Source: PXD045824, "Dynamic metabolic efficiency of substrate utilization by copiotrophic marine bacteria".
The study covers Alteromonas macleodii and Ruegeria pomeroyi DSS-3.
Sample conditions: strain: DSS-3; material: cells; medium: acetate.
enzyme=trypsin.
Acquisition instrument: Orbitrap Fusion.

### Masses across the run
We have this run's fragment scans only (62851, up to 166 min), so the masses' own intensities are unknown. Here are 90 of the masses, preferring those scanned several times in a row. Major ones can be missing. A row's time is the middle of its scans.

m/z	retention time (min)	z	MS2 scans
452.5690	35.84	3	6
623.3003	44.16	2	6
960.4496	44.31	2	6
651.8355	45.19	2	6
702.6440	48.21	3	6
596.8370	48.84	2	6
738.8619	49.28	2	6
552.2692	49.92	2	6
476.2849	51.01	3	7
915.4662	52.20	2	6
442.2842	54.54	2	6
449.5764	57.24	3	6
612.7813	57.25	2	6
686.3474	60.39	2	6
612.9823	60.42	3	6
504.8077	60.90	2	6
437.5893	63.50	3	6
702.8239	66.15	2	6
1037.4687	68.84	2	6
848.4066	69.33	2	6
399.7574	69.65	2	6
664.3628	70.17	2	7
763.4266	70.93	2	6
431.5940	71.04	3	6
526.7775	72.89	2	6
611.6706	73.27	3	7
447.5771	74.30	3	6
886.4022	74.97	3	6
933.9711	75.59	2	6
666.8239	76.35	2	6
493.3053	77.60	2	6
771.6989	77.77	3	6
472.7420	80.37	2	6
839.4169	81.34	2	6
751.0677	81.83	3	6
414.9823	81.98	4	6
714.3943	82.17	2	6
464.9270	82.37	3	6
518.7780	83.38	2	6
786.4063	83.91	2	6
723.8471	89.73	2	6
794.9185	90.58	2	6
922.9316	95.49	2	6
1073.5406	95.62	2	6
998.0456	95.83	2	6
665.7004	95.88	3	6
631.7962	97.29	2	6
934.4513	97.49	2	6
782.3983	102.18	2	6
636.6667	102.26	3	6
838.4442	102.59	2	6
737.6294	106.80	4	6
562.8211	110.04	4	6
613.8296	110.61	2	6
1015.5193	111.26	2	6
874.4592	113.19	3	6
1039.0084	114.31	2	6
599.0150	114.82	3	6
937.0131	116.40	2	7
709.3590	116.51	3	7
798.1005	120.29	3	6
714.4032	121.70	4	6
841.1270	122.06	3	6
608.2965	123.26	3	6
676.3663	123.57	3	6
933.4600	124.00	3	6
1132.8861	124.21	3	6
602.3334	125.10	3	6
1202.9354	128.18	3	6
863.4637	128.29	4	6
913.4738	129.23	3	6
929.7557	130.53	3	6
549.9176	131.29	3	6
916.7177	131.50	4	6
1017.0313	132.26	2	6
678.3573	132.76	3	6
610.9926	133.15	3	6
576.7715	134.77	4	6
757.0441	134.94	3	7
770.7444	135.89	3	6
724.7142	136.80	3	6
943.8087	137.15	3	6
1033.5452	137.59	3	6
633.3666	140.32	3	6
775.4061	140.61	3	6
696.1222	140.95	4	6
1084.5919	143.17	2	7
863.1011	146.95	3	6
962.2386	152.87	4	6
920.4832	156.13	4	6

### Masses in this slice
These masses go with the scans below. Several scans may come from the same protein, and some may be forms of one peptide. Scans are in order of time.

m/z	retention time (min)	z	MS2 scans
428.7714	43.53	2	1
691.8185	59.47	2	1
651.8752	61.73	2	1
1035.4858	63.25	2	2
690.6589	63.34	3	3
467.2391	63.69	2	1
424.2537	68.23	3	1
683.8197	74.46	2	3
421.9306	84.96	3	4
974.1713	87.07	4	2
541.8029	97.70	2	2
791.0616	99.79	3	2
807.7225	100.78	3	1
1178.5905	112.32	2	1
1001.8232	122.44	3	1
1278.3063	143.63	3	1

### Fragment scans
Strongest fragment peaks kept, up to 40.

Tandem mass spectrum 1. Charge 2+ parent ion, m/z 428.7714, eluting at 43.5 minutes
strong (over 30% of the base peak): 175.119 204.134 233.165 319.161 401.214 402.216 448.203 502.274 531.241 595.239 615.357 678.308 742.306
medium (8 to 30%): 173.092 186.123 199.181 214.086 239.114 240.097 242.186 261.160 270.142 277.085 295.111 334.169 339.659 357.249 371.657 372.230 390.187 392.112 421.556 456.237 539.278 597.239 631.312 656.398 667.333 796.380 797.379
Candidates:
* LKLNVNR 0.99
Matched peaks:
ion	m/z
y1	175.119
y4	502.274
y5	615.357
y6^2+	372.230
b2	242.186

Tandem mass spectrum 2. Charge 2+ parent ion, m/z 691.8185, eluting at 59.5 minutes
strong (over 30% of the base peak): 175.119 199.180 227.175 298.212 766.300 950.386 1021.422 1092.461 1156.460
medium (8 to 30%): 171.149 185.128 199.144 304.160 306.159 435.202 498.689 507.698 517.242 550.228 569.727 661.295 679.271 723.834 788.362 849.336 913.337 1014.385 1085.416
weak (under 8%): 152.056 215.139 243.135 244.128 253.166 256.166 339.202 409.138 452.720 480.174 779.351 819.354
Candidates:
* LLAATM[Oxidation]SEDEMR 0.99
Matched peaks:
ion	m/z
y1	175.119
y2	306.159
y3	435.202
y4	550.228
y5	679.271
y6	766.300
y7	913.337
y8	1014.385
y8^2+	507.698
y9	1085.416
y10	1156.460
b2	227.175
b3	298.212
y7-CH4SO	849.336
y8-CH4SO	950.386
y8-H2O^2+	498.689
y9-CH4SO	1021.422
y10-CH4SO	1092.461
y10-H2O^2+	569.727
a2	199.180
int(LA)	185.128
int(AAT)	244.128
int(LAA)	256.166

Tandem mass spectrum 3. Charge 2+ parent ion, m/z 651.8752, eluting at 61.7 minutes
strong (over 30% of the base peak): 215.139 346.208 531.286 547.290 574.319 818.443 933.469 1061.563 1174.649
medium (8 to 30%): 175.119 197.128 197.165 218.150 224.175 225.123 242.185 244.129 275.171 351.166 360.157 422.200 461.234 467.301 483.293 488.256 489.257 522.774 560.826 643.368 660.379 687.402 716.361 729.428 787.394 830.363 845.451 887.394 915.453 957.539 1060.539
Candidates:
* KIKDMILDAGAK 0.99
Matched peaks:
ion	m/z
y2	218.150
y3	275.171
y4	346.208
y5	461.234
y6	574.319
y7	687.402
y8	818.443
y9	933.469
y10	1061.563
y10^2+	531.286
y11	1174.649
b2	242.185
b6	729.428
b8	957.539
y9-H2O	915.453
y10-NH3^2+	522.774
b2-H2O	224.175
b4-H2O	467.301
precursor-NH3^2+	643.368
int(KD)	244.129
int(DMI)	360.157
int(IKDM)	488.256

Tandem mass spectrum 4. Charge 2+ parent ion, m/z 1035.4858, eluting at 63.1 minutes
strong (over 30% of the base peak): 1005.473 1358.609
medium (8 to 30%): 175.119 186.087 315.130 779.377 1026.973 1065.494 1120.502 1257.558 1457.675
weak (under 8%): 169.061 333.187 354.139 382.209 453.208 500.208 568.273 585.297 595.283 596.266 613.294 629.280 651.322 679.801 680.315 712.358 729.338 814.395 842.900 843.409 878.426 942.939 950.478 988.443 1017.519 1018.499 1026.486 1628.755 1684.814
Candidates:
* GQEAGGIVTHDPEQGFNSAR 0.99
Matched peaks:
ion	m/z
y1	175.119
y3	333.187
y6	651.322
y7	779.377
y9	1005.473
y10	1120.502
y11	1257.558
y11^2+	629.280
y12	1358.609
y12^2+	679.801
y13	1457.675
y13^2+	729.338
y15^2+	814.395
y16	1684.814
y16^2+	842.900
y17^2+	878.426
y18^2+	942.939
b2	186.087
b3	315.130
b6	500.208
b7	613.294
b8	712.358
b10	950.478
b11	1065.494
y9-NH3	988.443
b2-NH3	169.061
b7-H2O	595.283
b7-NH3	596.266
a7	585.297
precursor-H2O^2+	1026.486
precursor-NH3^2+	1026.973
int(THD)	354.139
int(VTHD)	453.208
y16^2+ isotope	843.409

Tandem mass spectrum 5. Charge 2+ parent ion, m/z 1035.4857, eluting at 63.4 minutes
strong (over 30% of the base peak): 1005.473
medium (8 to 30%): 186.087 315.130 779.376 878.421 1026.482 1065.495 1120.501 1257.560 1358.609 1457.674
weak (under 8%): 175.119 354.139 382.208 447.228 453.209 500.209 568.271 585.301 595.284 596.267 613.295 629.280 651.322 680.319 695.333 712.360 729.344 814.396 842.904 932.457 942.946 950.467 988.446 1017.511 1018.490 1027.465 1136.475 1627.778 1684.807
The same precursor as scan 4 and at about the same time. The peaks in common include that scan's y12, y13, y13^2+, y15^2+, y16, y16^2+, y17^2+ and y18^2+.
Candidates:
* GQEAGGIVTHDPEQGFNSAR 0.99
Matched peaks:
ion	m/z
y1	175.119
y4	447.228
y6	651.322
y7	779.376
y9	1005.473
y10	1120.501
y11	1257.560
y11^2+	629.280
y12	1358.609
y13	1457.674
y13^2+	729.344
y15	1627.778
y15^2+	814.396
y16	1684.807
y16^2+	842.904
y17^2+	878.421
y18^2+	942.946
b2	186.087
b3	315.130
b6	500.209
b7	613.295
b8	712.360
b10	950.467
b11	1065.495
y9-NH3	988.446
b7-H2O	595.284
b7-NH3	596.267
b8-NH3	695.333
b10-H2O	932.457
a7	585.301
precursor-H2O^2+	1026.482
int(THD)	354.139
int(VTHD)	453.209

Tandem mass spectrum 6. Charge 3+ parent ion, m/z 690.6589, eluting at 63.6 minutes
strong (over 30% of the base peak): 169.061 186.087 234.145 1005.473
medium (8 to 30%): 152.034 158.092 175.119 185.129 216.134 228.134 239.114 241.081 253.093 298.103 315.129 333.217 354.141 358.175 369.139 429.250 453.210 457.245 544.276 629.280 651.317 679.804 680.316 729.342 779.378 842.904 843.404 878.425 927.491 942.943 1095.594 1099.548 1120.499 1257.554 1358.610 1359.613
The same neutral mass as scan 5, in a different charge state and at about the same time. The peaks in common include that scan's y10, y11, y11^2+, y12, y13^2+, y16^2+, y17^2+ and y18^2+.
Candidates:
* GQEAGGIVTHDPEQGFNSAR 0.99
Matched peaks:
ion	m/z
y1	175.119
y6	651.317
y7	779.378
y9	1005.473
y10	1120.499
y11	1257.554
y11^2+	629.280
y12	1358.610
y12^2+	679.804
y13^2+	729.342
y16^2+	842.904
y17^2+	878.425
y18^2+	942.943
b2	186.087
b3	315.129
b2-NH3	169.061
b3-NH3	298.103
b4-NH3	369.139
a2	158.092
int(GGI)	228.134
int(TH)	239.114
int(HD)	253.093
int(THD)	354.141
int(VTHD)	453.210
y16^2+ isotope	843.404
y12 isotope	1359.613

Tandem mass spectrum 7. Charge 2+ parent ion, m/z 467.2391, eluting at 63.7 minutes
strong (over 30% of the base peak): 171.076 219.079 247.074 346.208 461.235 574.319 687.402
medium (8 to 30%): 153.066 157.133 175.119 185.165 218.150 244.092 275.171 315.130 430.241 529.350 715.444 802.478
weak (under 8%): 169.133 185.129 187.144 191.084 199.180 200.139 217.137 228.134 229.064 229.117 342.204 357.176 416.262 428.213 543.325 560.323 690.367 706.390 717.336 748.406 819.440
Relative to scan 3, this peptide measures about 369.27 Da lighter. The peaks in common include that scan's y2, y3, y4, y5, y6 and y7.
Candidates:
* DMILDAGAK 0.99
Matched peaks:
ion	m/z
y2	218.150
y3	275.171
y4	346.208
y5	461.235
y6	574.319
y7	687.402
b2	247.074
y2-H2O	200.139
b2-H2O	229.064
a2	219.079
int(LD)	229.117
int(DAG)	244.092
int(DAGA)	315.130
int(ILD)	342.204
int(LDAG)	357.176

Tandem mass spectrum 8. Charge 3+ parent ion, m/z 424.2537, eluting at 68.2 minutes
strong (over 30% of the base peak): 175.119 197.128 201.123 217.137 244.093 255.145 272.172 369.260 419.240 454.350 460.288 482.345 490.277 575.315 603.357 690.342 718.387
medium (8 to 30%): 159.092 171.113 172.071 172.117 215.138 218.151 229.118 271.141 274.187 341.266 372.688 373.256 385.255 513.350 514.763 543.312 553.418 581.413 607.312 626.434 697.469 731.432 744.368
Candidates:
* RVILVDDSVVR 0.99
Matched peaks:
ion	m/z
y1	175.119
y2	274.187
y3	373.256
y4	460.288
y5	575.315
y6	690.342
b3	369.260
b4	482.345
b5	581.413
b9-H2O^2+	490.277
a3	341.266
a4	454.350
a5	553.418
Looks chimeric with: AVEAAQALKLPR/3 at m/z 422.92, with b2 171.113, y2 272.172, y3 385.255, y4 513.350, y5 626.434, y6 697.469

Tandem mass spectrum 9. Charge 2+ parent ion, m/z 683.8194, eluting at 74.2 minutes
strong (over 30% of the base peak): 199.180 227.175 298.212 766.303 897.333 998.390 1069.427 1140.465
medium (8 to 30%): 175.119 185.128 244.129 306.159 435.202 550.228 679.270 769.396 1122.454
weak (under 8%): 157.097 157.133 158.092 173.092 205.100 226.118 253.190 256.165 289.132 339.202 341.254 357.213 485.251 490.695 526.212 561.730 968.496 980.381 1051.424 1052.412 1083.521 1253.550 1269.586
Relative to scan 2, this peptide measures about 16.00 Da lighter. The peaks in common include scan 2's b2, b3, y1, y2, y3, y4, y5 and y6. Shifted by that mass: scan 2's y8 to 998.390, y9 to 1069.427, y10 to 1140.465.
Candidates:
* LLAATMSEDEMR 0.99
Matched peaks:
ion	m/z
y1	175.119
y2	306.159
y3	435.202
y4	550.228
y5	679.270
y6	766.303
y8	998.390
y9	1069.427
y10	1140.465
y11	1253.550
b2	227.175
b3	298.212
y1-NH3	158.092
y2-NH3	289.132
y8-H2O	980.381
y8-H2O^2+	490.695
y9-H2O	1051.424
y9-H2O^2+	526.212
y10-H2O	1122.454
y10-H2O^2+	561.730
a2	199.180
int(LA-CO)	157.133
int(AT)	173.092
int(LA)	185.128
int(AAT-H2O)	226.118
int(AAT)	244.129
int(LAA)	256.165
int(LAAT)	357.213

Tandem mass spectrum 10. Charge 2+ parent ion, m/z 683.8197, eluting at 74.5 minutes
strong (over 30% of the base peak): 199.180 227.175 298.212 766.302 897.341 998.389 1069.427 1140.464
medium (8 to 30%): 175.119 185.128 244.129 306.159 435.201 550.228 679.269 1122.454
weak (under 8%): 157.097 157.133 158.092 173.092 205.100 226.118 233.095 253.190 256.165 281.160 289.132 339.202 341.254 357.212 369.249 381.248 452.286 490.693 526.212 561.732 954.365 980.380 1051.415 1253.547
Same precursor as scan 9 and at about the same time. The peaks in common include that scan's y3, y4, y5, y6, y8, y9, y10 and y11.
Candidates:
* LLAATMSEDEMR 0.99
Matched peaks:
ion	m/z
y1	175.119
y2	306.159
y3	435.201
y4	550.228
y5	679.269
y6	766.302
y7	897.341
y8	998.389
y9	1069.427
y10	1140.464
y11	1253.547
b2	227.175
b3	298.212
b4	369.249
y1-NH3	158.092
y2-NH3	289.132
y8-H2O	980.380
y8-H2O^2+	490.693
y9-H2O	1051.415
y9-H2O^2+	526.212
y10-H2O	1122.454
y10-H2O^2+	561.732
b5-H2O	452.286
a2	199.180
a4	341.254
int(LA-CO)	157.133
int(AT)	173.092
int(LA)	185.128
int(TM-CO)	205.100
int(AAT-H2O)	226.118
int(TM)	233.095
int(AAT)	244.129
int(LAA)	256.165
int(LAAT)	357.212

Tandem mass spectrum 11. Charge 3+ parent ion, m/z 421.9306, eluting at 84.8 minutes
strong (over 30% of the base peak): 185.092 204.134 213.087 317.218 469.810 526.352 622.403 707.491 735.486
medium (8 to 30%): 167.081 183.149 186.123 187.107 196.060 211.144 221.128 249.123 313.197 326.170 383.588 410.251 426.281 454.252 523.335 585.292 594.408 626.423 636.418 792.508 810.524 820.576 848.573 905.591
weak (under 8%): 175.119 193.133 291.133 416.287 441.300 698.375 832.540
Candidates:
* DPLGVRPLVLGK 0.99
Matched peaks:
ion	m/z
y2	204.134
y3	317.218
y4	416.287
y6	626.423
y8^2+	441.300
y9^2+	469.810
y10^2+	526.352
y11^3+	383.588
b2	213.087
b3	326.170
y2-H2O	186.123
y2-NH3	187.107
a2	185.092
int(PL-CO)	183.149
int(PL)	211.144
int(GVR)	313.197
int(GVRP)	410.251
int(LGVR)	426.281
int(PLGVR)	523.335

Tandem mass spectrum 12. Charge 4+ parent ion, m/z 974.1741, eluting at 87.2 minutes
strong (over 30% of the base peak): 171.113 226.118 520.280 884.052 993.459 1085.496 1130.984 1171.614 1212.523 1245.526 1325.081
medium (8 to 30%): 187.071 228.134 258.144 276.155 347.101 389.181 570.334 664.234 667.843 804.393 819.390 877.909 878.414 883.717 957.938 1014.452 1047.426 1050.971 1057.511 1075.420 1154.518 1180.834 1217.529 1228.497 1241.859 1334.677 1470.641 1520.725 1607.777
Candidates:
* AVGETNGRDNAC[Carbamidomethyl]PQYC[Carbamidomethyl]DAC[Carbamidomethyl]FSGEYPVRPSDMIEK 0.99
Matched peaks:
ion	m/z
y2	276.155
y4	520.280
y7	819.390
y10	1171.614
y11	1334.677
y11^2+	667.843
y13	1520.725
y14	1607.777
y14^2+	804.393
y16^2+	957.938
y17^2+	993.459
y18^2+	1050.971
y19^2+	1130.984
y20^2+	1212.523
y22^2+	1325.081
y22^3+	883.717
y32^3+	1241.859
b2	171.113
b3	228.134
b10	1014.452
b11	1085.496
b12	1245.526
b14	1470.641
y2-H2O	258.144
b12-NH3	1228.497
a12	1217.529
int(GE)	187.071
int(PQ)	226.118
int(C[Carbamidomethyl]DA)	347.101
int(PQY)	389.181
int(PQYC[Carbamidomethyl]D)	664.234
y22^3+ isotope	884.052

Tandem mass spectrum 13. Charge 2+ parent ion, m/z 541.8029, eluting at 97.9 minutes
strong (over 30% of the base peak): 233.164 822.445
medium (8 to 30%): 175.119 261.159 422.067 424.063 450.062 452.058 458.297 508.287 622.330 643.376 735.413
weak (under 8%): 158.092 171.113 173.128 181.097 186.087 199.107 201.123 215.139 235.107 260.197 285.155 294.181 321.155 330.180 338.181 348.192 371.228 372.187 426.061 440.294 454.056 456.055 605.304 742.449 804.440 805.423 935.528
Candidates:
* FISLNGLYR 0.99
Matched peaks:
ion	m/z
y1	175.119
y2	338.181
y4	508.287
y5	622.330
y6	735.413
y7	822.445
y8	935.528
b2	261.159
b3	348.192
y1-NH3	158.092
y2-NH3	321.155
y5-NH3	605.304
y7-H2O	804.440
y7-NH3	805.423
b3-H2O	330.180
a2	233.164
int(GL)	171.113
int(IS-CO)	173.128
int(IS)	201.123
int(LNG)	285.155
int(SLNG)	372.187

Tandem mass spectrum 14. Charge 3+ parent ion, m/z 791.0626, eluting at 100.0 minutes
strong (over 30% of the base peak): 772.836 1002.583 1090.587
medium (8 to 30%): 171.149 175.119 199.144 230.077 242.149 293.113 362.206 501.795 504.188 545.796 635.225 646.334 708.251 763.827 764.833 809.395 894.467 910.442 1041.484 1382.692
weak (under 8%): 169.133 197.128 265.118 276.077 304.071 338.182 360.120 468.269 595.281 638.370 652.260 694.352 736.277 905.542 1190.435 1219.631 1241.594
Candidates:
* DNFTSQSVM[Oxidation]ETLPGPLGIGHVR 0.90
Matched peaks:
ion	m/z
y1	175.119
y4	468.269
y6	638.370
y10	1002.583
y10^2+	501.795
b2	230.077
b3-NH3	360.120

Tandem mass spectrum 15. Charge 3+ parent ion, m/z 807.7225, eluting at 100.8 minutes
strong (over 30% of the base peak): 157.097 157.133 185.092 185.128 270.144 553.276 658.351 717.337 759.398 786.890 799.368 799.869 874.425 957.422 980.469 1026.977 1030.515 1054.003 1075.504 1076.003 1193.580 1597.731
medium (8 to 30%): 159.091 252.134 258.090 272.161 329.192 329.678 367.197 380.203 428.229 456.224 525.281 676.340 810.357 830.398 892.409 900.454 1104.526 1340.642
Candidates:
* IASPPTAWPC[Carbamidomethyl]FYGVDTPEREK 0.99
Matched peaks:
ion	m/z
y5	658.351
y5^2+	329.678
y6	759.398
y6^2+	380.203
y7	874.425
y9	1030.515
y10	1193.580
y11	1340.642
y13	1597.731
y13^2+	799.368
y14^2+	892.409
y17^2+	1026.977
y18^2+	1075.504
y18^3+	717.337
b2	185.128
b3	272.161
a2	157.133
int(GV)	157.097
int(SP)	185.092
int(PTA-H2O)	252.134
int(PC[Carbamidomethyl])	258.090
int(PTA)	270.144
int(PPTA)	367.197
int(PTAW)	456.224
int(PPTAW)	553.276
immonium W	159.091
y13^2+ isotope	799.869
y18^2+ isotope	1076.003

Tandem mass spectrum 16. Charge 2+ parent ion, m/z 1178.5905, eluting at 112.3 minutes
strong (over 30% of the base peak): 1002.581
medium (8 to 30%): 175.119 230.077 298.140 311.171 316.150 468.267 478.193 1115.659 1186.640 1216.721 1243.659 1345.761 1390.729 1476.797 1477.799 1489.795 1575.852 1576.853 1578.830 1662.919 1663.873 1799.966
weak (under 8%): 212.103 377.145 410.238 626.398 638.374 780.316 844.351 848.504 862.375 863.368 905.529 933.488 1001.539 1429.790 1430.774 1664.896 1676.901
Candidates:
* DNFTSQSVMETLPGPLGIGHVR isolated at M+1 0.99
Matched peaks:
ion	m/z
y1	175.119
y4	468.267
y6	638.374
y8	848.504
y9	905.529
y10	1002.581
y11	1115.659
y12	1216.721
y13	1345.761
y14	1476.797
y15	1575.852
b2	230.077
b3	377.145
b4	478.193
b7	780.316
y14 isotope	1477.799
y15 isotope	1576.853

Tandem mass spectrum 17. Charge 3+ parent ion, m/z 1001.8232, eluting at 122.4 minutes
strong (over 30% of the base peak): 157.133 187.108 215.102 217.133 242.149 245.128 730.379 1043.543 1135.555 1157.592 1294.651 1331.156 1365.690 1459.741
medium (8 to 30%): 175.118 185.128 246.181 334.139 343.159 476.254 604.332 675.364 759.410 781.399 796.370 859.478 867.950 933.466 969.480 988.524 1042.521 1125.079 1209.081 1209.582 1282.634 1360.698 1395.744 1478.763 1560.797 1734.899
Candidates:
* DVQPFFGEFAMGGAAIAHNGNITNANALR 0.99
Matched peaks:
ion	m/z
y1	175.118
y7	759.410
y10	1043.543
y11	1157.592
y12	1294.651
y13	1365.690
y14	1478.763
y18	1734.899
y18^2+	867.950
y19^2+	933.466
y21^2+	1042.521
y23^2+	1135.555
y24^2+	1209.081
y25^2+	1282.634
y26^2+	1331.156
b2	215.102
b3	343.159
a2	187.108
int(PF-CO)	217.133
int(PF)	245.128
int(FGE)	334.139
y24^2+ isotope	1209.582
Looks chimeric with: ALGAEDSLIQFEGLTPQM[Oxidation]VEALAKDDVK/3 at m/z 1002.18, with b2 185.128, b3 242.149, y2 246.181, y6 675.364, y8 859.478, y9 988.524, y13 1459.741

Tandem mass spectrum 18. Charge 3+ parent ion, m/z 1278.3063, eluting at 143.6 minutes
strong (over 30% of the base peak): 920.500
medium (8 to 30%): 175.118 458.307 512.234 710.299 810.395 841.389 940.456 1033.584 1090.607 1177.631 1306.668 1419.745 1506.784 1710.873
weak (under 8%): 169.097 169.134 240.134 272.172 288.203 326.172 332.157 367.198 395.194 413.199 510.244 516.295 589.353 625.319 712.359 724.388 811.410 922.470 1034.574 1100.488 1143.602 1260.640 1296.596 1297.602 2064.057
Candidates:
* ESPVEADLVC[Carbamidomethyl]P[Oxidation]VPDSGTPAAIGFSLESGIPYAMGIIR isolated at M+1 0.45
* ESPVEADLVC[Carbamidomethyl]PVP[Oxidation]DSGTPAAIGFSLESGIPYAMGIIR isolated at M+1 0.20
* ESPVEADLVC[Carbamidomethyl]PVPDSGTP[Oxidation]AAIGFSLESGIPYAMGIIR isolated at M+1 0.20
Positional isomers that this scan does not fully resolve.
Matched peaks (first sequence):
ion	m/z
y1	175.118
y2	288.203
y4	458.307
y5	589.353
y8	920.500
y9	1033.584
y10	1090.607
y11	1177.631
y12	1306.668
y13	1419.745
y14	1506.784
y16	1710.873
y25^2+	1260.640
b4	413.199
b8	841.389
b9	940.456
b10	1100.488
b4-H2O	395.194
b7-H2O	710.299
int(PA)	169.097
int(PAA)	240.134
int(PVE)	326.172
int(PYA)	332.157
int(PVEAD)	512.234
int(PVEADL)	625.319

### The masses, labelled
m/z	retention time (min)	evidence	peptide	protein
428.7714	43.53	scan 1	LKLNVNR	purF
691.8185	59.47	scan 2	LLAATM[Oxidation]SEDEMR	purF
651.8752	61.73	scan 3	KIKDMILDAGAK	purF
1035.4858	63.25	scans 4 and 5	GQEAGGIVTHDPEQGFNSAR	purF
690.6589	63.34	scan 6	GQEAGGIVTHDPEQGFNSAR	purF
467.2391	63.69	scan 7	DMILDAGAK	purF
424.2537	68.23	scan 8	RVILVDDSVVR	purF
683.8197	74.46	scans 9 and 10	LLAATMSEDEMR	purF
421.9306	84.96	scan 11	DPLGVRPLVLGK	purF
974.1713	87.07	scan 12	AVGETNGRDNAC[Carbamidomethyl]PQYC[Carbamidomethyl]DAC[Carbamidomethyl]FSGEYPVRPSDMIEK	purF
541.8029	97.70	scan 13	FISLNGLYR	purF
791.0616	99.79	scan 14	DNFTSQSVM[Oxidation]ETLPGPLGIGHVR	purF
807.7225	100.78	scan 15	IASPPTAWPC[Carbamidomethyl]FYGVDTPEREK	purF
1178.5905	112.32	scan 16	DNFTSQSVMETLPGPLGIGHVR isolated at M+1	purF
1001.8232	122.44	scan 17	DVQPFFGEFAMGGAAIAHNGNITNANALR	purF
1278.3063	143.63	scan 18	ESPVEADLVC[Carbamidomethyl]P[Oxidation]VPDSGTPAAIGFSLESGIPYAMGIIR isolated at M+1 (site uncertain)	purF

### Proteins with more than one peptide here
- Scans 1, 2, 3, 4, 5, 6, 7, 8, 9, 10, 11, 12, 13, 14, 15, 16, 17 and 18: 13 peptides of Amidophosphoribosyltransferase (purF, Q5LQ19). These scans cover residues 47-66, 73-94, 108-136, 197-208, 294-330, 352-358, 365-375, 381-392, 398-430 and 440-482 of its 490 residues.